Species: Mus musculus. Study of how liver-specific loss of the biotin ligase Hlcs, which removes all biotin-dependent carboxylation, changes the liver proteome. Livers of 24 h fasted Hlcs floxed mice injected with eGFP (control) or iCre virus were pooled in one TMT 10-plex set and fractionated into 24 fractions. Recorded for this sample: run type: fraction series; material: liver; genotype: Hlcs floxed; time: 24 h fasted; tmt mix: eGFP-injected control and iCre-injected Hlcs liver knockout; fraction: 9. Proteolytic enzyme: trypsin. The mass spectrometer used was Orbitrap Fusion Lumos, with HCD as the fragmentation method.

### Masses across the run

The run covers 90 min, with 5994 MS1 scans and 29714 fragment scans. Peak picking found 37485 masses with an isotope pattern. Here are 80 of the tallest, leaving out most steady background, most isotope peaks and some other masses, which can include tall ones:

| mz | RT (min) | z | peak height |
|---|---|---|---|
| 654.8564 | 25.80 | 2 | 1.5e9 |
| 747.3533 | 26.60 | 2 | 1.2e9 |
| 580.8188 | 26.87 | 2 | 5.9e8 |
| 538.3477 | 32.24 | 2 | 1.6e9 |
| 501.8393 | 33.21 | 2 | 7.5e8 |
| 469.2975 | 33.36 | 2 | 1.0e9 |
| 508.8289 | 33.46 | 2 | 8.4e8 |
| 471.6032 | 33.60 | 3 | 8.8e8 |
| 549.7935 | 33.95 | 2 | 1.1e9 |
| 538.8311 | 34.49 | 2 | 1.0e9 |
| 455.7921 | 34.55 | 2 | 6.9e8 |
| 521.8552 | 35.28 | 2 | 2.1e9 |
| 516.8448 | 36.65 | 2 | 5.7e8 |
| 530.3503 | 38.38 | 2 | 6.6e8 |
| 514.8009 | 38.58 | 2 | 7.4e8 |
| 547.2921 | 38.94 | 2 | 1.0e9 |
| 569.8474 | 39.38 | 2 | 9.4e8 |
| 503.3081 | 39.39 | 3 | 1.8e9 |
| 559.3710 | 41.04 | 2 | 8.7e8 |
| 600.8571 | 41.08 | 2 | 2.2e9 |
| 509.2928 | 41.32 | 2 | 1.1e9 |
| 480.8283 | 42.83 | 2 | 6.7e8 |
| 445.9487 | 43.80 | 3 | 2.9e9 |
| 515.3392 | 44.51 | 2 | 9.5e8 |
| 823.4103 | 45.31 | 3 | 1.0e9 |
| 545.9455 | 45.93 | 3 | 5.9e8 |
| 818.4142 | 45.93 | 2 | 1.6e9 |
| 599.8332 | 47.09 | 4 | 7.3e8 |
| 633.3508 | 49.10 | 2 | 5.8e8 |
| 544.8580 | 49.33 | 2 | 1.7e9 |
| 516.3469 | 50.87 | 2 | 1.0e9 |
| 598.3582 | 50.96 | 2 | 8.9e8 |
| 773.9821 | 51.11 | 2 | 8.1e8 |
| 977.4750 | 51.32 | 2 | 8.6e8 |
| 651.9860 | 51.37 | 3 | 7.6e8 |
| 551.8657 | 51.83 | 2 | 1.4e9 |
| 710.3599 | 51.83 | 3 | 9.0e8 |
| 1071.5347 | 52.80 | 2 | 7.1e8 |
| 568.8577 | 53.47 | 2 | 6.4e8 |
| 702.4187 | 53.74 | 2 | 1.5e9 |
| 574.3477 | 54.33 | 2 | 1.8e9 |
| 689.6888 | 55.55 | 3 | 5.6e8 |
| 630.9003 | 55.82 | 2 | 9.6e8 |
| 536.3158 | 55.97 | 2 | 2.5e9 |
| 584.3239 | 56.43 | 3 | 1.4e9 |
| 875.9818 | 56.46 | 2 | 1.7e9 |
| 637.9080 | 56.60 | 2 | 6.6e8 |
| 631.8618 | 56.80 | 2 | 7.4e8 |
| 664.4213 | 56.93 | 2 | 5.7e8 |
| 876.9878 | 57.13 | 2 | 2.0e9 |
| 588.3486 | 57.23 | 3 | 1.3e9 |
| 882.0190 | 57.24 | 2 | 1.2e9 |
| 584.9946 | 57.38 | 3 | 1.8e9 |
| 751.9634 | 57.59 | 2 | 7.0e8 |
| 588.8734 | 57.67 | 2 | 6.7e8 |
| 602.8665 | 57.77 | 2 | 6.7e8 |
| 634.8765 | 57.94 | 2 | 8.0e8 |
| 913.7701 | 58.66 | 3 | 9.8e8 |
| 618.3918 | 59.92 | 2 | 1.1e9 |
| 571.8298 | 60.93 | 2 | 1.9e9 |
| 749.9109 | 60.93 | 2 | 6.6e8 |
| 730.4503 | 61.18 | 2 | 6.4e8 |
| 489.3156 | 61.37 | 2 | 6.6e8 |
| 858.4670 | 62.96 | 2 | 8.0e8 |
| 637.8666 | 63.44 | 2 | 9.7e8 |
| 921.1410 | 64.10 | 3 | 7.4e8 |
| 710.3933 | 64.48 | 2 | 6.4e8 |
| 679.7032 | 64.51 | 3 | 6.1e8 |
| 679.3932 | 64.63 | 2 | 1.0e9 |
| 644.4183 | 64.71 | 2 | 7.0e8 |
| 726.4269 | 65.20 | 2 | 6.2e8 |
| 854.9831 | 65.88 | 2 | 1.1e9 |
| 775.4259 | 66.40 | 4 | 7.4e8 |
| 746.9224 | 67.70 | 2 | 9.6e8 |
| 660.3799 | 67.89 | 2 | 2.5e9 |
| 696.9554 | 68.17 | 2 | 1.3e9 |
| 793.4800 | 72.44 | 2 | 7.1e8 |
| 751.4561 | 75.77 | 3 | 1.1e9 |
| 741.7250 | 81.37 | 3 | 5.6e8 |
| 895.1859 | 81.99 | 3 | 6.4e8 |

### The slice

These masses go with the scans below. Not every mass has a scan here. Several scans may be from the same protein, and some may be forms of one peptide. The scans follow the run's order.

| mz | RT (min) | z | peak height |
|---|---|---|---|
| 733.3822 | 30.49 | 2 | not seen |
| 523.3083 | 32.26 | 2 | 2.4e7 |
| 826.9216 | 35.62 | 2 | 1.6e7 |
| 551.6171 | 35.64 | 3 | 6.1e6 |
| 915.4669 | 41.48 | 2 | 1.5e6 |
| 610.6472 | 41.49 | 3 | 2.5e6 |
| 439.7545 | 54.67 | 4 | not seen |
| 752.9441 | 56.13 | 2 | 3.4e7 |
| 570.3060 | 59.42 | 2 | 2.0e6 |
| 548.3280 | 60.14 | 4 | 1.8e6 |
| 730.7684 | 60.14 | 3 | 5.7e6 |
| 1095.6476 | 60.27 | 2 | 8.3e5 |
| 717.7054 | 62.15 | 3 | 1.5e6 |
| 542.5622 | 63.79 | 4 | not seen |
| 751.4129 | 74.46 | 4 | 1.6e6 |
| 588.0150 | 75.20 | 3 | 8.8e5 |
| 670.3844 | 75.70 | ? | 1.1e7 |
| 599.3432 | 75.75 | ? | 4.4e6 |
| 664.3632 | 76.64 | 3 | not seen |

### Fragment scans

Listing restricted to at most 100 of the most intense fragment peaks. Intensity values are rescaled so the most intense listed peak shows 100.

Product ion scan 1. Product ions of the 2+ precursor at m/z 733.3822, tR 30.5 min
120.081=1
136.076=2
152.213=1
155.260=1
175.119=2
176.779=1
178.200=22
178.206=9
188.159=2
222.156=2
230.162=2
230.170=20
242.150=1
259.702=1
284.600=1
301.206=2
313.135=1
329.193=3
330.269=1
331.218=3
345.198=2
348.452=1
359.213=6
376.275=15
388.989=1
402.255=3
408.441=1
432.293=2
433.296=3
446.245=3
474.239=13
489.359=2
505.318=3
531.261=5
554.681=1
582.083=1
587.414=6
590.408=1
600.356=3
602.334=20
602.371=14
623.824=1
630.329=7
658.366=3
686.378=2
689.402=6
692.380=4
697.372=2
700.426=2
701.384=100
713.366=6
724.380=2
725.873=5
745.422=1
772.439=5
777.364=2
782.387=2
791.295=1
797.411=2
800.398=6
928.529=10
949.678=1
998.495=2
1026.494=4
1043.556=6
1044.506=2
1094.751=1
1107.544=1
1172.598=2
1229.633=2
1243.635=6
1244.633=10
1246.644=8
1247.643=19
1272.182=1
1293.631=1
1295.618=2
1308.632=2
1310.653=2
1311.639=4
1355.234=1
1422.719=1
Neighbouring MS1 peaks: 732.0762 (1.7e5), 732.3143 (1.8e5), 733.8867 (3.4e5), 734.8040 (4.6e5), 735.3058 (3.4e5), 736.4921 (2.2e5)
Fragment annotation:
ion	m/z
cleaved tag	230.170
a1	331.218
b1	359.213
y1	376.275
a2	446.245
b2	474.239
y2	505.318
b3	531.261
a4	602.334
y3	602.371
b4	630.329
y4	689.402
precursor-CH4SO++	701.384
b5-CH4SO	713.366
precursor-H2O++	724.380
y5-CH4SO	772.439
b5	777.364
b6-CH4SO	800.398
y7-CH4SO	928.529
b8-CH4SO	1026.494
y8-CH4SO	1043.556
y8	1107.544
Shortlist:
  (tmt)-EDGVM(ox)SPEK(tmt), probability 0.99
Protein: Reticulon-4 (Rtn4, Q99P72)

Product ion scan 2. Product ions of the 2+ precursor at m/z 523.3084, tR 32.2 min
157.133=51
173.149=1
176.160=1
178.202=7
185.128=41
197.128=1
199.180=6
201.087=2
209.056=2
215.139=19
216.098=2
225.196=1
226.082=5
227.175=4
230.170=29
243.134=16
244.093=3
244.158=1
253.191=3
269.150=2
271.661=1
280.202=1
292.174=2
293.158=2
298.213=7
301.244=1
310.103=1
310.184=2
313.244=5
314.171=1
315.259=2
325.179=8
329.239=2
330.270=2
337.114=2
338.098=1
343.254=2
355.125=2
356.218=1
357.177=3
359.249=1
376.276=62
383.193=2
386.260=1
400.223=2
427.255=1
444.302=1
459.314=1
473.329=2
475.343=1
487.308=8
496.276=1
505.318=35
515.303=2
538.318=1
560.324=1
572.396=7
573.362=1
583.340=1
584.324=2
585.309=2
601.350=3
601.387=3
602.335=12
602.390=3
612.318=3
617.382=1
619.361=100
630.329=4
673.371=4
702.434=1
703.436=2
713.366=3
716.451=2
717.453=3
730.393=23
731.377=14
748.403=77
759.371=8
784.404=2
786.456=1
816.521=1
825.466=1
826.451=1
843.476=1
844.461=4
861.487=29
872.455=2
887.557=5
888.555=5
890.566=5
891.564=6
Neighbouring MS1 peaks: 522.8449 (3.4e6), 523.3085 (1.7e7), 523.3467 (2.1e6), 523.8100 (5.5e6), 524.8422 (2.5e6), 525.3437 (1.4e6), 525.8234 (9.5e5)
Fragment annotation:
ion	m/z
a2	157.133
b2	185.128
LL-CO internal	199.180
LE-CO internal	215.139
EN-CO internal	216.098
EN-H2O internal	226.082
LL internal	227.175
cleaved tag	230.170
LE internal	243.134
EN internal	244.093
b3-H2O	280.202
b3	298.213
LLE internal	356.218
LEN internal	357.177
y1-NH3	359.249
y1	376.276
b4	427.255
y2-H2O	487.308
y2	505.318
y3-H2O	601.350
y3-NH3	602.335
y3	619.361
y4-H2O	730.393
y4-NH3	731.377
y4	748.403
y5-H2O	843.476
y5-NH3	844.461
y5	861.487
Shortlist:
  ALLENEK(tmt), probability 0.98
Protein: Moesin (Msn, P26041)

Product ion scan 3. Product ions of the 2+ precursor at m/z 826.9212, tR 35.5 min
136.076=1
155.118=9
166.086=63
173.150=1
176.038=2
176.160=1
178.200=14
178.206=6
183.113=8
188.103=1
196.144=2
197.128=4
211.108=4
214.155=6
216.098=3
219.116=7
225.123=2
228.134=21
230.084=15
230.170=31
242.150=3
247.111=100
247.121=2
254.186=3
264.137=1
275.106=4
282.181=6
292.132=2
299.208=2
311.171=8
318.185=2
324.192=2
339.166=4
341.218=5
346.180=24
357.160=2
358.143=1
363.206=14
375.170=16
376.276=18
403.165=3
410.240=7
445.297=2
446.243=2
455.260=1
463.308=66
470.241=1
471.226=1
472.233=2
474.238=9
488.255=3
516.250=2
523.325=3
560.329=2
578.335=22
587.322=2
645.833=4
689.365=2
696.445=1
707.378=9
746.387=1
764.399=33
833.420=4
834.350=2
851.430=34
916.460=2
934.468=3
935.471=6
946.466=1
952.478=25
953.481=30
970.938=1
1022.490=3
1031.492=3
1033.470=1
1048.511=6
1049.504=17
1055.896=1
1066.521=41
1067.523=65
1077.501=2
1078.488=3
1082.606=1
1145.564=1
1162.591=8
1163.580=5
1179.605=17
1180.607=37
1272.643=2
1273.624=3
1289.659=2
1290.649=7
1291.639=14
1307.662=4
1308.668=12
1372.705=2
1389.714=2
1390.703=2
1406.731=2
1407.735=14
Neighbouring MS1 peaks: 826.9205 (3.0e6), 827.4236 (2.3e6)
Fragment annotation:
ion	m/z
b2-CH4SO	183.113
NT-CO internal	188.103
QI-CO internal	214.155
NT internal	216.098
a2	219.116
VQ internal	228.134
cleaved tag	230.170
QI internal	242.150
b2	247.111
b3-CH4SO	282.181
a3	318.185
VQI internal	341.218
b3	346.180
M(ox)VQ internal	375.170
y1	376.276
b4-CH4SO	410.240
y2-H2O	445.297
a4	446.243
VQIN internal	455.260
y2	463.308
b4	474.238
M(ox)VQI internal	488.255
b5-CH4SO	523.325
y3-H2O	560.329
y3	578.335
b5	587.322
y4-H2O	689.365
y4	707.378
y5-H2O	746.387
y5	764.399
y6-H2O	833.420
y6	851.430
y7-H2O	934.468
b9	946.466
y7	952.478
y8-H2O	1048.511
y8-NH3	1049.504
y8	1066.521
y9	1179.605
y10-H2O	1289.659
y10	1307.662
y11-NH3	1389.714
y11	1406.731
Shortlist:
  VM(ox)VQINTSGEDSK(tmt), probability 0.99
Protein: Pyridoxal phosphate homeostasis protein (Plpbp, Q9Z2Y8)

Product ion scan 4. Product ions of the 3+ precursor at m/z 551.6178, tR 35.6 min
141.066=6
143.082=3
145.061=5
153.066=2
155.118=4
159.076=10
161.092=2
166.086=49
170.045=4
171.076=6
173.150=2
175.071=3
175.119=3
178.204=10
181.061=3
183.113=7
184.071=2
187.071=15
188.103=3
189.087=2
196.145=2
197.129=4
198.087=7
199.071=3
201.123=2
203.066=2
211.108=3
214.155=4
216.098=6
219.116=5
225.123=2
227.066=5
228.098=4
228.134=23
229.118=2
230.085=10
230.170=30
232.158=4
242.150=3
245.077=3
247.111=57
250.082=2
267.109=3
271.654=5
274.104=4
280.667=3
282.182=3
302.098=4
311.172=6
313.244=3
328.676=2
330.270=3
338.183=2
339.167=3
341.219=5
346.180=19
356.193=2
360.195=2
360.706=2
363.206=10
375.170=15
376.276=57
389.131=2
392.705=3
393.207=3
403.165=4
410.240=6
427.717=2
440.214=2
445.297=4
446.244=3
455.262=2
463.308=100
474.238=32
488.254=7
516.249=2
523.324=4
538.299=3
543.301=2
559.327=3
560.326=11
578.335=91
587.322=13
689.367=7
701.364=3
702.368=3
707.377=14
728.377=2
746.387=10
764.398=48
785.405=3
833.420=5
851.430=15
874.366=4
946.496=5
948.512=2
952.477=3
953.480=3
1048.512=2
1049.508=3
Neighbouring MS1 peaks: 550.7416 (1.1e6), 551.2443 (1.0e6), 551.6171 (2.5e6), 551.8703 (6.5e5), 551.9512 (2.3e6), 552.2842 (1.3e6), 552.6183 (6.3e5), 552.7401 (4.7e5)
The same neutral mass as scan 3, in a different charge state and at about the same time. Shared peaks include that scan's b5, y1, y2, y3, y4, y5, y6 and y7.
Fragment annotation:
ion	m/z
SG internal	145.061
GE-CO internal	159.076
TS-CO internal	161.092
TS-H2O internal	171.076
DS-CO internal	175.071
b2-CH4SO	183.113
GE internal	187.071
NT-CO internal	188.103
TS internal	189.087
NT-H2O internal	198.087
DS internal	203.066
QI-CO internal	214.155
NT internal	216.098
a2	219.116
ED-H2O internal	227.066
VQ internal	228.134
cleaved tag	230.170
y2++	232.158
QI internal	242.150
ED internal	245.077
b2	247.111
SGE internal	274.104
y3-H2O++	280.667
b3-CH4SO	282.182
GED internal	302.098
VQI internal	341.219
b3	346.180
QIN internal	356.193
M(ox)VQ internal	375.170
y1	376.276
SGED internal	389.131
b4-CH4SO	410.240
y2-H2O	445.297
a4	446.244
VQIN internal	455.262
y2	463.308
b4	474.238
M(ox)VQI internal	488.254
b5-CH4SO	523.324
a5	559.327
y3-H2O	560.326
y3	578.335
b5	587.322
y4-H2O	689.367
b6	701.364
y4	707.377
y5-H2O	746.387
y5	764.398
y6-H2O	833.420
y6	851.430
y7	952.477
y7 isotope	953.480
y8-H2O	1048.512
Shortlist:
  VM(ox)VQINTSGEDSK(tmt), probability 0.99
Protein: Pyridoxal phosphate homeostasis protein (Plpbp, Q9Z2Y8)

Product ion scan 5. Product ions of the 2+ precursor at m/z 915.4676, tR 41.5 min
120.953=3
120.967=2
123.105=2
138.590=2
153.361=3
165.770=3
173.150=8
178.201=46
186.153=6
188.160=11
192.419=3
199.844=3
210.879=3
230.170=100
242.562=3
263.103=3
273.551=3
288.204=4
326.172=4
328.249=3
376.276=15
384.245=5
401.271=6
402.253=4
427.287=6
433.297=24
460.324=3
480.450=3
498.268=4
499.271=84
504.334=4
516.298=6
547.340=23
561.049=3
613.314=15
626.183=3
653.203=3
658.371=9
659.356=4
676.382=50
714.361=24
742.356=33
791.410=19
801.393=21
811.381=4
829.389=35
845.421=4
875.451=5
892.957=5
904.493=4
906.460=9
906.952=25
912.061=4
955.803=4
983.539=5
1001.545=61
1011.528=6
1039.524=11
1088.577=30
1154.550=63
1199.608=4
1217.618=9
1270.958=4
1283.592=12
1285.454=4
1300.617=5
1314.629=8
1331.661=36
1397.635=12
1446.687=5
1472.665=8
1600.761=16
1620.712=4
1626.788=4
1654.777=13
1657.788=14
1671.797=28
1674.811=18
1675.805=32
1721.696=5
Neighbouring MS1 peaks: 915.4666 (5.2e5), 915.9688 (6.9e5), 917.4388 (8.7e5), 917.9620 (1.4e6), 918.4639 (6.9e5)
Fragment annotation:
ion	m/z
cleaved tag	230.170
PLD internal	326.172
y1	376.276
b2	384.245
y2	433.297
b3	499.271
y3	547.340
b4	613.314
y4-H2O	658.371
y4-NH3	659.356
y4	676.382
a5	714.361
b5	742.356
y5	791.410
a6	801.393
b6-H2O	811.381
b6	829.389
y6	904.493
precursor-H2O++	906.460
precursor-NH3++	906.952
y7-H2O	983.539
y7	1001.545
a8	1011.528
b8	1039.524
y8	1088.577
b9	1154.550
y9-H2O	1199.608
y9	1217.618
b10	1283.592
y10-NH3	1314.629
y10	1331.661
b11	1397.635
y11	1446.687
Shortlist:
  (tmt)-PGDNESPLDENGK(tmt), probability 0.99
Protein: Aldo-keto reductase family 1, member C12 (Akr1c12, Q91X42)

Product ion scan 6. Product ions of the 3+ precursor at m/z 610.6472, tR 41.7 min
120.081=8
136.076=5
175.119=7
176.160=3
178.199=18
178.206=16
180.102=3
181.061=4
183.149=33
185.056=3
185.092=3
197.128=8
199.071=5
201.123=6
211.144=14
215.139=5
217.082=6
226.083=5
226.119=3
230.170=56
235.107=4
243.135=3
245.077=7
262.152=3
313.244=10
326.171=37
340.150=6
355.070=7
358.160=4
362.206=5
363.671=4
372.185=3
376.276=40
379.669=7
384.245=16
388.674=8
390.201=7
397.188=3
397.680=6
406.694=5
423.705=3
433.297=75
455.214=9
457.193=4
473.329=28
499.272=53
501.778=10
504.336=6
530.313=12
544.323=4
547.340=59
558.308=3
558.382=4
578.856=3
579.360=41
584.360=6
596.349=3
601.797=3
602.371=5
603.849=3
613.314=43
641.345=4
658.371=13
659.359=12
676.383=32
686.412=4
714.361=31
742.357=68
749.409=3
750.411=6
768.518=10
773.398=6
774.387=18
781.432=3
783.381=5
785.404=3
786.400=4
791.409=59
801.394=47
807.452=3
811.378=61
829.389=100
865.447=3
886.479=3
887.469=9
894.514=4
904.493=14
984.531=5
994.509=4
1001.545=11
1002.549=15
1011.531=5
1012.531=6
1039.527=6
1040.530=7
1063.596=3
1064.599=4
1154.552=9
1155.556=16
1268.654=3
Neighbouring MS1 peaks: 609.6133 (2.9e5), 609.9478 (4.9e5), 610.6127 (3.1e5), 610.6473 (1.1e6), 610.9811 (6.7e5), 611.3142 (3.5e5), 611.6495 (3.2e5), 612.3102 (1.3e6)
Same neutral mass as scan 5, in a different charge state and at about the same time. The peaks in common include that scan's b9, y1, y2, y3, y4, y5, y6 and y7.
Fragment annotation:
ion	m/z
PL-CO internal	183.149
SP internal	185.092
ES-H2O internal	199.071
PL internal	211.144
ES internal	217.082
cleaved tag	230.170
DE internal	245.077
PLD internal	326.171
LDE-H2O internal	340.150
LDE internal	358.160
y1	376.276
b2	384.245
y2	433.297
PLDE internal	455.214
b3	499.272
y3-NH3	530.313
y3	547.340
b4	613.314
y4-H2O	658.371
y4-NH3	659.359
y4	676.383
a5	714.361
b5	742.357
y5-H2O	773.398
y5-NH3	774.387
y5	791.409
a6	801.394
b6-H2O	811.378
b6	829.389
y6-H2O	886.479
y6-NH3	887.469
y6	904.493
y7	1001.545
a8	1011.531
b8	1039.527
b8 isotope	1040.530
b9	1154.552
Shortlist:
  (tmt)-PGDNESPLDENGK(tmt), probability 0.99
Protein: Aldo-keto reductase family 1, member C12 (Akr1c12, Q91X42)

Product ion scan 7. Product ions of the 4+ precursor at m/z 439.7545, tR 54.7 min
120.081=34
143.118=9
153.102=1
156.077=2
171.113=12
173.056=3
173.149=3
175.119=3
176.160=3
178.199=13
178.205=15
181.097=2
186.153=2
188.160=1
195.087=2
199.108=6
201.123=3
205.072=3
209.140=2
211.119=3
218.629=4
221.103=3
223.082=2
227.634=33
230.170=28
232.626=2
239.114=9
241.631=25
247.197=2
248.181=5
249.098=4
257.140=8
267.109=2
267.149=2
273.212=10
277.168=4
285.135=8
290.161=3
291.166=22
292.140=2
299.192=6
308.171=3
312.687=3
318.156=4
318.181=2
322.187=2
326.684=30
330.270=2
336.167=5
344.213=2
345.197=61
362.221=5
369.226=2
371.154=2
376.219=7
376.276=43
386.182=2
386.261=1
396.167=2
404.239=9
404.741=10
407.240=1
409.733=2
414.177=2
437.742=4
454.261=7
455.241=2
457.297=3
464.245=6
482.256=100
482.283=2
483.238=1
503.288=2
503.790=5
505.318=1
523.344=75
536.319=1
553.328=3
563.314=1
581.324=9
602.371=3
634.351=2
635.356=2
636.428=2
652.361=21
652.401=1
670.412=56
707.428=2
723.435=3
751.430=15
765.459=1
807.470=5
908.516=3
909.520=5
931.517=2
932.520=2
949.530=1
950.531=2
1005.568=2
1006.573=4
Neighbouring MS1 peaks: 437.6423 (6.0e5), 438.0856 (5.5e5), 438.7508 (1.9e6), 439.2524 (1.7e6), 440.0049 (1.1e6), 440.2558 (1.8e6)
Fragment annotation:
ion	m/z
imm(F)	120.081
VA-CO internal	143.118
VA internal	171.113
PT-H2O internal	181.097
PT internal	199.108
TH-CO internal	211.119
TH-H2O internal	221.103
cleaved tag	230.170
b2-H2O++	232.626
TH internal	239.114
b2++	241.631
HF-CO internal	257.140
HF internal	285.135
b3++	291.166
HVA internal	308.171
PTH-H2O internal	318.156
b4++	326.684
PTH internal	336.167
b1	345.197
b5++	376.219
y1	376.276
THF internal	386.182
y4++	404.239
HVAV internal	407.240
a2	454.261
b2-H2O	464.245
b2	482.256
PTHF internal	483.238
y6++	503.288
y2	523.344
a3	553.328
b3-H2O	563.314
b3	581.324
b4-H2O	634.351
b4	652.361
y3-H2O	652.401
y3	670.412
a5	723.435
b5	751.430
y4	807.470
y5	908.516
b7-H2O	931.517
b7-H2O isotope	932.520
b7	949.530
b7 isotope	950.531
y6	1005.568
Shortlist:
  (tmt)-N(deam)HVAVPTHFFK(tmt), probability 0.99
Protein: Endonuclease G, mitochondrial (Endog, O08600)

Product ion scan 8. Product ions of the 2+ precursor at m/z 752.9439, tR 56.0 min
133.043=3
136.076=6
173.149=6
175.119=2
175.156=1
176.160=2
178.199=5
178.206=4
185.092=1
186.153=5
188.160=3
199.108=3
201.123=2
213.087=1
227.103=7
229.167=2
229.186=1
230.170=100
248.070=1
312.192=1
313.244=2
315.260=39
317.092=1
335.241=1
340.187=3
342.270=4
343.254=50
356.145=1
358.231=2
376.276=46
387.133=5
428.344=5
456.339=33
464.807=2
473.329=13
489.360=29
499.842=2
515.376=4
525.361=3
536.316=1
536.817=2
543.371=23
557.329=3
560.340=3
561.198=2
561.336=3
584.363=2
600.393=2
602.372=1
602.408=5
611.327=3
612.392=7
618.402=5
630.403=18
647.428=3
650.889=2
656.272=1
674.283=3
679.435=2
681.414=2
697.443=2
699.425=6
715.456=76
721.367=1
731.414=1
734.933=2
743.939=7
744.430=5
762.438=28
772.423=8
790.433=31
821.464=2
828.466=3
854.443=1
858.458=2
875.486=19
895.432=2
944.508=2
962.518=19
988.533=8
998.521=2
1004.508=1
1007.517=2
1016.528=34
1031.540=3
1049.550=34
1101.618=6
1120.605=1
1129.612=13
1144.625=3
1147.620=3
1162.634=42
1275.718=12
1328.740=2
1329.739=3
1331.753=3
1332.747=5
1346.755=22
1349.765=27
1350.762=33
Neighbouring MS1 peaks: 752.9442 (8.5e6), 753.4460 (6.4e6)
Fragment annotation:
ion	m/z
imm(C(cam))	133.043
PE-CO internal	199.108
LS internal	201.123
PE internal	227.103
cleaved tag	230.170
SC(cam) internal	248.070
a1	315.260
PEI internal	340.187
b1	343.254
y4++	358.231
y1	376.276
C(cam)PE internal	387.133
a2	428.344
b2	456.339
y2	489.360
a3	515.376
b3-H2O	525.361
b3	543.371
y3-H2O	600.393
a4	602.408
b4-H2O	612.392
y3	618.402
b4	630.403
y4-H2O	697.443
y4	715.456
precursor-H2O++	743.939
precursor-NH3++	744.430
a5	762.438
b5-H2O	772.423
b5	790.433
y5-NH3	858.458
y5	875.486
y6-H2O	944.508
y6	962.518
a7	988.533
b7-H2O	998.521
b7	1016.528
y7-H2O	1031.540
y7	1049.550
a8	1101.618
b8	1129.612
y8-H2O	1144.625
y8	1162.634
Shortlist:
  (tmt)-ILSSC(cam)PEIK(tmt), probability 0.99
Protein: Pyridoxal phosphate homeostasis protein (Plpbp, Q9Z2Y8)

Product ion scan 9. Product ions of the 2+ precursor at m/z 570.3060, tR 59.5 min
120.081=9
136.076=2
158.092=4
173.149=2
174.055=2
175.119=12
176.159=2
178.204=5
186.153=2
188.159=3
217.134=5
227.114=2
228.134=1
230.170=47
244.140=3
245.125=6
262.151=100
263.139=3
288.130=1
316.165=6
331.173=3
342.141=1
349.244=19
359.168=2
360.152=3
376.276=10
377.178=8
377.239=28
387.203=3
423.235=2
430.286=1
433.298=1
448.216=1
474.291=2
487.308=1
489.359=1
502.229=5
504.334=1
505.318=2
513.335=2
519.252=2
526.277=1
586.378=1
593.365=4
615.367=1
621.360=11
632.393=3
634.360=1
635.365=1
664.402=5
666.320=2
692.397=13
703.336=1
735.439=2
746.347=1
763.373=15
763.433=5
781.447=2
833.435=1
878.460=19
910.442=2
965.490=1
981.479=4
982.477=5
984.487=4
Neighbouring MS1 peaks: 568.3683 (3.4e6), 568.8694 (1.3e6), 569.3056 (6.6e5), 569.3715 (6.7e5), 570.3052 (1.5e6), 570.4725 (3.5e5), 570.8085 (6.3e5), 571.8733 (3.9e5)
Fragment annotation:
ion	m/z
imm(F)	120.081
y1-NH3	158.092
y1	175.119
cleaved tag	230.170
y2-H2O	244.140
y2-NH3	245.125
y2	262.151
PFA internal	316.165
a1	349.244
y3-H2O	359.168
y3-NH3	360.152
y3	377.178
b1	377.239
PFAA internal	387.203
y4	448.216
b2	474.291
y5-NH3	502.229
y5	519.252
a3	593.365
b3	621.360
a4	664.402
y6	666.320
b4	692.397
a5	735.439
y7-NH3	746.347
y7	763.373
b5	763.433
b6	878.460
b7	965.490
Shortlist:
  (tmt)-FPFAAN(deam)SR, probability 0.99
Protein: Dihydrolipoyl dehydrogenase, mitochondrial (Dld, O08749)

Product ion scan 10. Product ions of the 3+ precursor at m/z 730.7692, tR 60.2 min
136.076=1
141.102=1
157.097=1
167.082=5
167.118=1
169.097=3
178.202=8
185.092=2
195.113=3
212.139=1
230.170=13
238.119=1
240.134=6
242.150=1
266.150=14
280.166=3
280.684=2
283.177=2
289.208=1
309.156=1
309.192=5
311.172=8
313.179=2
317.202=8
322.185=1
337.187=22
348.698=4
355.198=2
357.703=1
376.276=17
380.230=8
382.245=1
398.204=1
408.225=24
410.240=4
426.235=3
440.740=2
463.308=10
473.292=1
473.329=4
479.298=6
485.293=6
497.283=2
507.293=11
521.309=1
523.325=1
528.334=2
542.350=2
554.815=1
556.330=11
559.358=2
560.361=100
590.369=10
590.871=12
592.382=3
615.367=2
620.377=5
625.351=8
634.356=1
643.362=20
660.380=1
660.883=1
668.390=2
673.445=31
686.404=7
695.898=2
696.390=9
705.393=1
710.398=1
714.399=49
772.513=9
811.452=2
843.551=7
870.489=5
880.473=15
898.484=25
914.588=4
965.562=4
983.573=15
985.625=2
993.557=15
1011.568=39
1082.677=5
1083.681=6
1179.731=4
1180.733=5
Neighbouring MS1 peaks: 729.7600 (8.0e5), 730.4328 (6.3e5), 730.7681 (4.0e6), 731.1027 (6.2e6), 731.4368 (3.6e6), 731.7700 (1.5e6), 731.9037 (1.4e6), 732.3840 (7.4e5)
Fragment annotation:
ion	m/z
PA-CO internal	141.102
PS-CO internal	157.097
PS-H2O internal	167.082
PP-CO internal	167.118
PA internal	169.097
PS internal	185.092
PP internal	195.113
cleaved tag	230.170
PAA internal	240.134
AAV internal	242.150
PPA internal	266.150
y3++	280.684
a1	289.208
PAAA internal	311.172
b1	317.202
PPAA internal	337.187
y1	376.276
PAASA internal	398.204
PPAAA internal	408.225
PAAAV internal	410.240
y2	463.308
b3	485.293
PPAAAV internal	507.293
PAAAVL internal	523.325
a4	528.334
y3-H2O	542.350
b4	556.330
y3	560.361
y10++	590.369
y10++ isotope	590.871
a5	615.367
b5-H2O	625.351
b5	643.362
y4	673.445
a6	686.404
b6-H2O	696.390
b6	714.399
y5	772.513
b7	811.452
y6	843.551
a8	870.489
b8-H2O	880.473
b8	898.484
y7	914.588
a9	983.573
y8	985.625
b9-H2O	993.557
b9	1011.568
y9	1082.677
y9 isotope	1083.681
y10	1179.731
y10 isotope	1180.733
Shortlist:
  (tmt)-SPAASAPSLPPAAAVLPSK(tmt), probability 0.99
Protein: Reticulon-4 (Rtn4, Q99P72)

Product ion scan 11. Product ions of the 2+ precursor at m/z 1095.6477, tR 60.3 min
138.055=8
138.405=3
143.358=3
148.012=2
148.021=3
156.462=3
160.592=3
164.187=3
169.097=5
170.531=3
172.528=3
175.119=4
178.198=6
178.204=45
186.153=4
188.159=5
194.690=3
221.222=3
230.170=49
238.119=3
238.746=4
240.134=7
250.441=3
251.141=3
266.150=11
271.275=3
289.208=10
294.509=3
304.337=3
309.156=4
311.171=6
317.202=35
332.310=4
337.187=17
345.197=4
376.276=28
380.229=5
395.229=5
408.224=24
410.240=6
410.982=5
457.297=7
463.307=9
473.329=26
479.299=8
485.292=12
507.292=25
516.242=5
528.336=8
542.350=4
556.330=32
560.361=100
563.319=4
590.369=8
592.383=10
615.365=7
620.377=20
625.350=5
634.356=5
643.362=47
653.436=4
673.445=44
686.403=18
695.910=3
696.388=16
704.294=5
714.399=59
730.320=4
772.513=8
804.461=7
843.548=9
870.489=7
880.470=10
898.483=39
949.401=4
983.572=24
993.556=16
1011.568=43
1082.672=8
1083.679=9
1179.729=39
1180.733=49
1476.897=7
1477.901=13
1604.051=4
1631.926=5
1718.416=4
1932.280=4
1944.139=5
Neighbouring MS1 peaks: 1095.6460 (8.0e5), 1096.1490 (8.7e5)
Same neutral mass as scan 10, in a different charge state and at about the same time. The peaks in common include scan 10's y2, y3, y4, y5, y6, y9, y10 and y10++.
Fragment annotation:
ion	m/z
PA internal	169.097
cleaved tag	230.170
PAA internal	240.134
PPA internal	266.150
a1	289.208
PAAA internal	311.171
b1	317.202
PPAA internal	337.187
y1	376.276
PSLP internal	395.229
PPAAA internal	408.224
PAAAV internal	410.240
a3	457.297
y2	463.307
b3	485.292
PPAAAV internal	507.292
a4	528.336
y3-H2O	542.350
b4	556.330
y3	560.361
PSLPPA internal	563.319
y10++	590.369
a5	615.365
b5-H2O	625.350
b5	643.362
y4	673.445
a6	686.403
b6-H2O	696.388
b6	714.399
y5	772.513
y6	843.548
a8	870.489
b8-H2O	880.470
b8	898.483
a9	983.572
b9-H2O	993.556
b9	1011.568
y9	1082.672
y9 isotope	1083.679
y10	1179.729
y10 isotope	1180.733
y13	1476.897
Shortlist:
  (tmt)-SPAASAPSLPPAAAVLPSK(tmt), probability 0.99
Protein: Reticulon-4 (Rtn4, Q99P72)

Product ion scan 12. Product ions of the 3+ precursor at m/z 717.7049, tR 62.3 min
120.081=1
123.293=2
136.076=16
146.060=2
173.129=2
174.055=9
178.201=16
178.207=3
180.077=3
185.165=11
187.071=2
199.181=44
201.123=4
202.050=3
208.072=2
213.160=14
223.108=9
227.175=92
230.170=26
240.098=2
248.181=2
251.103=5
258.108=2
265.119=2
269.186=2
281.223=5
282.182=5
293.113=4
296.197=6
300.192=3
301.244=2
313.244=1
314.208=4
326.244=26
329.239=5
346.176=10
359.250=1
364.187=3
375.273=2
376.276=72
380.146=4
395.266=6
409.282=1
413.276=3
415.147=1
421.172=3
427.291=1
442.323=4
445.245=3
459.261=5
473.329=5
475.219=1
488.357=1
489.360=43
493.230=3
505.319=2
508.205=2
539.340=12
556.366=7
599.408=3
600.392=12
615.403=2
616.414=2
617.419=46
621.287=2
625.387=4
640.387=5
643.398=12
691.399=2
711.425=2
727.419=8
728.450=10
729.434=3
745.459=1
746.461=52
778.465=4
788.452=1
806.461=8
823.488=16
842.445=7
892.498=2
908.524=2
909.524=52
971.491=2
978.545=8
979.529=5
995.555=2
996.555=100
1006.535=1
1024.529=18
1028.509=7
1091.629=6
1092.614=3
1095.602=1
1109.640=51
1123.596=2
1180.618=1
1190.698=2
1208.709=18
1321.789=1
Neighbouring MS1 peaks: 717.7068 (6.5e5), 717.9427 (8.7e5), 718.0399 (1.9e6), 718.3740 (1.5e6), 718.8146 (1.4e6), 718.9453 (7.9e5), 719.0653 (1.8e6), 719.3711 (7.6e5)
Fragment annotation:
ion	m/z
imm(Y)	136.076
cleaved tag	230.170
a1	301.244
b1	329.239
y1-NH3	359.250
y1	376.276
b2	442.323
y2	539.340
b3	556.366
a4	615.403
b4-H2O	625.387
y3	640.387
b4	643.398
y4	727.419
a5	778.465
b5-H2O	788.452
b5	806.461
y5	842.445
y6	971.491
b6	1024.529
y7	1028.509
a7	1095.602
b7	1123.596
b8	1180.618
Shortlist:
  (tmt)-VLNSYW(diox)VGEDSTYK(tmt), probability 0.90
Protein: Large ribosomal subunit protein eL15 (Rpl15, Q9CZM2)

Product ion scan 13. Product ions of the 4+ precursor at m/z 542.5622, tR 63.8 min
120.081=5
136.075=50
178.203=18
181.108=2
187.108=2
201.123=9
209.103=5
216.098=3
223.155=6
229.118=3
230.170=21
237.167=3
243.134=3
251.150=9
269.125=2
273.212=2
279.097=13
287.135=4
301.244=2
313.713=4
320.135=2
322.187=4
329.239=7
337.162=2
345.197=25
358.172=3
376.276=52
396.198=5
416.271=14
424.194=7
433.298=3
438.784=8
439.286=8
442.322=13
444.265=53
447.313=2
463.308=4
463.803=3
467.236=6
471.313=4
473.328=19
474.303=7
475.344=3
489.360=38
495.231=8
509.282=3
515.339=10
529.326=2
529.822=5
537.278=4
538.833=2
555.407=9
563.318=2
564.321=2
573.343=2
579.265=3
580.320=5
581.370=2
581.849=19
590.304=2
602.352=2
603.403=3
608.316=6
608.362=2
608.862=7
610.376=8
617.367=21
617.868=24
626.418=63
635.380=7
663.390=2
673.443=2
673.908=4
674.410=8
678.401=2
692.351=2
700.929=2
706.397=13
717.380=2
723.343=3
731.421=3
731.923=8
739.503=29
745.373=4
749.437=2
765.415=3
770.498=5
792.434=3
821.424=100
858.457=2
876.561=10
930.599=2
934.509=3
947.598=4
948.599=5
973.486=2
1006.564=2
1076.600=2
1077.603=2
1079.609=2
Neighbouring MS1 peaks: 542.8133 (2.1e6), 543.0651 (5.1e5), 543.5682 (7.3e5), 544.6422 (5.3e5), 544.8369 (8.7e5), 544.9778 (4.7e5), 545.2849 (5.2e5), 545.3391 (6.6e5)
Fragment annotation:
ion	m/z
imm(Y)	136.075
AH-CO internal	181.108
DI-CO internal	201.123
AH internal	209.103
SQ internal	216.098
HL-CO internal	223.155
DI internal	229.118
cleaved tag	230.170
HL internal	251.150
ASQ-H2O internal	269.125
YD internal	279.097
ASQ internal	287.135
y3++	313.713
AHL internal	322.187
QAH internal	337.162
b1	345.197
ASQA internal	358.172
y1	376.276
a2	416.271
SQAH internal	424.194
y5++	438.784
y5++ isotope	439.286
b2	444.265
y6++	474.303
y2	489.360
a3	515.339
y7-NH3++	529.822
y8++	581.849
y9++	617.367
y9++ isotope	617.868
y3	626.418
y10++	673.908
a4	678.401
b4	706.397
y11++	731.421
y4	739.503
b5	821.424
y5	876.561
b6	934.509
y6	947.598
y6 isotope	948.599
Shortlist:
  (tmt)-DVVYDIASQAHLHLK(tmt), probability 0.99
Protein: NADH dehydrogenase (ubiquinone) complex I, assembly factor 6 (Ndufaf6, A2AIL4)

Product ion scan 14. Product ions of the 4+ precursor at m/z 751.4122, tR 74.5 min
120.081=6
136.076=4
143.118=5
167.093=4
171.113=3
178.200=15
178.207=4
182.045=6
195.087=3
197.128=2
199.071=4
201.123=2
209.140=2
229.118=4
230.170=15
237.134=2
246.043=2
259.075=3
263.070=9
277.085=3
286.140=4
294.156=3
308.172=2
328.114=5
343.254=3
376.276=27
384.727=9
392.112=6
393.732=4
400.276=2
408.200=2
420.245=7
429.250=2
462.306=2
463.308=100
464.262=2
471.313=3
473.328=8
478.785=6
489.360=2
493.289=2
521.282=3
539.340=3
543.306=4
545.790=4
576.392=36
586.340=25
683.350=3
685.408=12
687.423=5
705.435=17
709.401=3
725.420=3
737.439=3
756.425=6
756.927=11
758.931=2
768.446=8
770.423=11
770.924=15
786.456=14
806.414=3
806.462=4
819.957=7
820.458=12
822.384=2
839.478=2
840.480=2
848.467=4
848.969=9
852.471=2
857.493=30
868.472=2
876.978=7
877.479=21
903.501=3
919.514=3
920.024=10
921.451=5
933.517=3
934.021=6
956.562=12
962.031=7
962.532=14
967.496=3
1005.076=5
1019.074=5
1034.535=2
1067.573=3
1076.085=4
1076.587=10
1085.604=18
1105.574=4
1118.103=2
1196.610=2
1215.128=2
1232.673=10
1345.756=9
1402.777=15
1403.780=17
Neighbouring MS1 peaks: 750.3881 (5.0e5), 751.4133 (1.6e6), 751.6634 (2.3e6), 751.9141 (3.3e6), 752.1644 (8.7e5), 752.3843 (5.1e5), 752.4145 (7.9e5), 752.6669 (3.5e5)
Fragment annotation:
ion	m/z
imm(F)	120.081
AV-CO internal	143.118
GH-CO internal	167.093
AV internal	171.113
GH internal	195.087
VT internal	201.123
HV-CO internal	209.140
VE internal	229.118
cleaved tag	230.170
HV internal	237.134
M(ox)E-H2O internal	259.075
DM(ox) internal	263.070
M(ox)E internal	277.085
ADV internal	286.140
GHV internal	294.156
LGH internal	308.172
b1	343.254
y1	376.276
DM(ox)E internal	392.112
b2	400.276
y2	463.308
b3	471.313
y3	576.392
b4	586.340
b5	685.408
y4-H2O	687.423
y4	705.435
b6-H2O	768.446
b13++	770.423
b13++ isotope	770.924
b6	786.456
b14++	819.957
b14++ isotope	820.458
b7-H2O	839.478
b15++	848.467
y5	852.471
b7	857.493
b16++	876.978
y15-NH3++	877.479
y6-CH4SO	903.501
b17++	933.517
b17++ isotope	934.021
b8	956.562
b18++	962.031
b18++ isotope	962.532
y6	967.496
b20++	1076.085
b9	1085.604
b10	1232.673
b11	1345.756
b12	1402.777
b12 isotope	1403.780
Shortlist:
  (tmt)-LGADVTAVEFLGHVGGIGIDM(ox)EISK(tmt), probability 0.99
Protein: Dihydrolipoyl dehydrogenase, mitochondrial (Dld, O08749)

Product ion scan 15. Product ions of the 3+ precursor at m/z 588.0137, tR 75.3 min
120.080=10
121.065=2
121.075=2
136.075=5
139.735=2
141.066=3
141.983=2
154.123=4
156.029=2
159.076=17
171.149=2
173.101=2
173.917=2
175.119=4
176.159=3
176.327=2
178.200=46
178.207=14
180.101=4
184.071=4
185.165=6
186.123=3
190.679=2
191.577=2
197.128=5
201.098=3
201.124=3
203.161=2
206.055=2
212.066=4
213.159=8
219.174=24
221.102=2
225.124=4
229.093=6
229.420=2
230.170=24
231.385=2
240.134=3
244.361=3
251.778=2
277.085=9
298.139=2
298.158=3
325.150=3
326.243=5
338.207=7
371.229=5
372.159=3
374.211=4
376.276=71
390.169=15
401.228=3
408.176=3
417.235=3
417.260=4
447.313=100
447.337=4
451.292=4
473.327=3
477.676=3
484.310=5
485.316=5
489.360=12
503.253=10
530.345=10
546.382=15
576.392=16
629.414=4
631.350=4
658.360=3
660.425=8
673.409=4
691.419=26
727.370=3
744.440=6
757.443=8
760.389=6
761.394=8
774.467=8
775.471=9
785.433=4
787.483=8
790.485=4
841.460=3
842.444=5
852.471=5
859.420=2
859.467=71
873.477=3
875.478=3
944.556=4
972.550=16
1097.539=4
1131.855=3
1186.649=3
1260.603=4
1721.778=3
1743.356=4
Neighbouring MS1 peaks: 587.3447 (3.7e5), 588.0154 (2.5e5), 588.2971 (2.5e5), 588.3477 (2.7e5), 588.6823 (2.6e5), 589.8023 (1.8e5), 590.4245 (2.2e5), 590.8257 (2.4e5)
Fragment annotation:
ion	m/z
imm(F)	120.080
cleaved tag	230.170
y1	376.276
b3	417.260
y2	489.360
b4	530.345
y3	576.392
b5	629.414
y4-H2O	673.409
y4	691.419
b6	744.440
y5	790.485
b7-H2O	841.460
b7-NH3	842.444
b7	859.467
a8	944.556
b8	972.550
b10	1186.649
Shortlist:
  RLFLVDDLVDSLK(tmt), probability 0.99
Protein: Reticulon-4 (Rtn4, Q99P72)

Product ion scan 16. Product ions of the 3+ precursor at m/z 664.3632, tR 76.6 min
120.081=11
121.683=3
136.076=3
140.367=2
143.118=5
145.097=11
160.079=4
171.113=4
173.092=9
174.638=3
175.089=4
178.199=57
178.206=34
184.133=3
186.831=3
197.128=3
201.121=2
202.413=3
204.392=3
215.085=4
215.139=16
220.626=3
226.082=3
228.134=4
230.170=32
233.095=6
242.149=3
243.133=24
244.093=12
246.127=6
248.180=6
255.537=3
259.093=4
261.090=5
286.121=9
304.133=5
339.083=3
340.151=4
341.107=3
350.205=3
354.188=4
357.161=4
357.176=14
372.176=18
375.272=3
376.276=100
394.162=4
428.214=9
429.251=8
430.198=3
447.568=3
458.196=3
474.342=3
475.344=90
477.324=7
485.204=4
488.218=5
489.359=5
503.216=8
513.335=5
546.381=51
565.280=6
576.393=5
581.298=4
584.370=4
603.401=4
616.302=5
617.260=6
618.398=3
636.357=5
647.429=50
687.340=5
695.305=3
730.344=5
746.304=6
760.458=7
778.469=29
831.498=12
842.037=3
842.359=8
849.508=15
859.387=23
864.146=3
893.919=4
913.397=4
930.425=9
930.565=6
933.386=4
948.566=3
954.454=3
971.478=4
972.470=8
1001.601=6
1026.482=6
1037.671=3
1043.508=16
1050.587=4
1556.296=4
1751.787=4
Fragment annotation:
ion	m/z
AV-CO internal	143.118
TA-CO internal	145.097
AV internal	171.113
TA internal	173.092
MT-H2O internal	215.085
a2	215.139
NE-H2O internal	226.082
IN internal	228.134
cleaved tag	230.170
MT internal	233.095
AVA internal	242.149
b2	243.133
NE internal	244.093
EE internal	259.093
EM internal	261.090
AMT-H2O internal	286.121
AMT internal	304.133
INE internal	357.176
b3	372.176
y1	376.276
NELA internal	428.214
y2	475.344
b4-H2O	485.204
EMIN internal	488.218
b4	503.216
y3	546.381
b5	616.302
y4	647.429
b6	730.344
y5-H2O	760.458
y5	778.469
y6-H2O	831.498
b7-NH3	842.359
y6	849.508
b7	859.387
y7-H2O	930.565
y7	948.566
b8-H2O	954.454
b8	972.470
y8-H2O	1001.601
b9-NH3	1026.482
b9	1043.508
Shortlist:
  LEEMINELAVAMTAVK(tmt), probability 0.99
Protein: Transmembrane emp24 domain-containing protein 2 (Tmed2, Q9R0Q3)

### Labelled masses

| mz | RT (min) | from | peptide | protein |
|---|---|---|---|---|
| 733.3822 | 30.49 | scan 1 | (tmt)-EDGVM(ox)SPEK(tmt) | Rtn4 |
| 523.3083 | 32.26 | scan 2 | ALLENEK(tmt) | Msn |
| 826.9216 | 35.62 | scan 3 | VM(ox)VQINTSGEDSK(tmt) | Plpbp |
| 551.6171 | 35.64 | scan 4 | VM(ox)VQINTSGEDSK(tmt) | Plpbp |
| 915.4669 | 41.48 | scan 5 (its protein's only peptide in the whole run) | (tmt)-PGDNESPLDENGK(tmt) | Akr1c12 (rests on one peptide) |
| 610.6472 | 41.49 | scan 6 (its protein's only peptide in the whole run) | (tmt)-PGDNESPLDENGK(tmt) | Akr1c12 (rests on one peptide) |
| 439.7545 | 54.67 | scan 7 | (tmt)-N(deam)HVAVPTHFFK(tmt) | Endog |
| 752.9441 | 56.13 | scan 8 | (tmt)-ILSSC(cam)PEIK(tmt) | Plpbp |
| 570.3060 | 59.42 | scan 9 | (tmt)-FPFAAN(deam)SR | Dld |
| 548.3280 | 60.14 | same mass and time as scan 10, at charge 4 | (tmt)-SPAASAPSLPPAAAVLPSK(tmt) | Rtn4 |
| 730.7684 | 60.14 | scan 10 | (tmt)-SPAASAPSLPPAAAVLPSK(tmt) | Rtn4 |
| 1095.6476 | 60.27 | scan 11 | (tmt)-SPAASAPSLPPAAAVLPSK(tmt) | Rtn4 |
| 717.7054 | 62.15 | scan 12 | (tmt)-VLNSYW(diox)VGEDSTYK(tmt) | Rpl15 |
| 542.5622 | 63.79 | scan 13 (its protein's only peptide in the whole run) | (tmt)-DVVYDIASQAHLHLK(tmt) | Ndufaf6 (rests on one peptide) |
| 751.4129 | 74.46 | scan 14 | (tmt)-LGADVTAVEFLGHVGGIGIDM(ox)EISK(tmt) | Dld |
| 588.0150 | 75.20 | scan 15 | RLFLVDDLVDSLK(tmt) | Rtn4 |
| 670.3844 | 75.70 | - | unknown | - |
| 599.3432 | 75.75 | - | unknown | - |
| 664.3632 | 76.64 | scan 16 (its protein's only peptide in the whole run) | LEEMINELAVAMTAVK(tmt) | Tmed2 (rests on one peptide) |

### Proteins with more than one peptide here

- Scans 1, 10, 11 and 15: 3 peptides of Reticulon-4 (Rtn4, Q99P72). These scans cover residues 109-127, 339-347 and 1078-1090 of its 1162 residues.
- Scans 3, 4 and 8: 2 peptides of Pyridoxal phosphate homeostasis protein (Plpbp, Q9Z2Y8). These scans cover residues 82-90 and 141-153 of its 274 residues.
- Scans 9 and 14: 2 peptides of Dihydrolipoyl dehydrogenase, mitochondrial (Dld, O08749). These scans cover residues 235-259 and 421-428 of its 509 residues.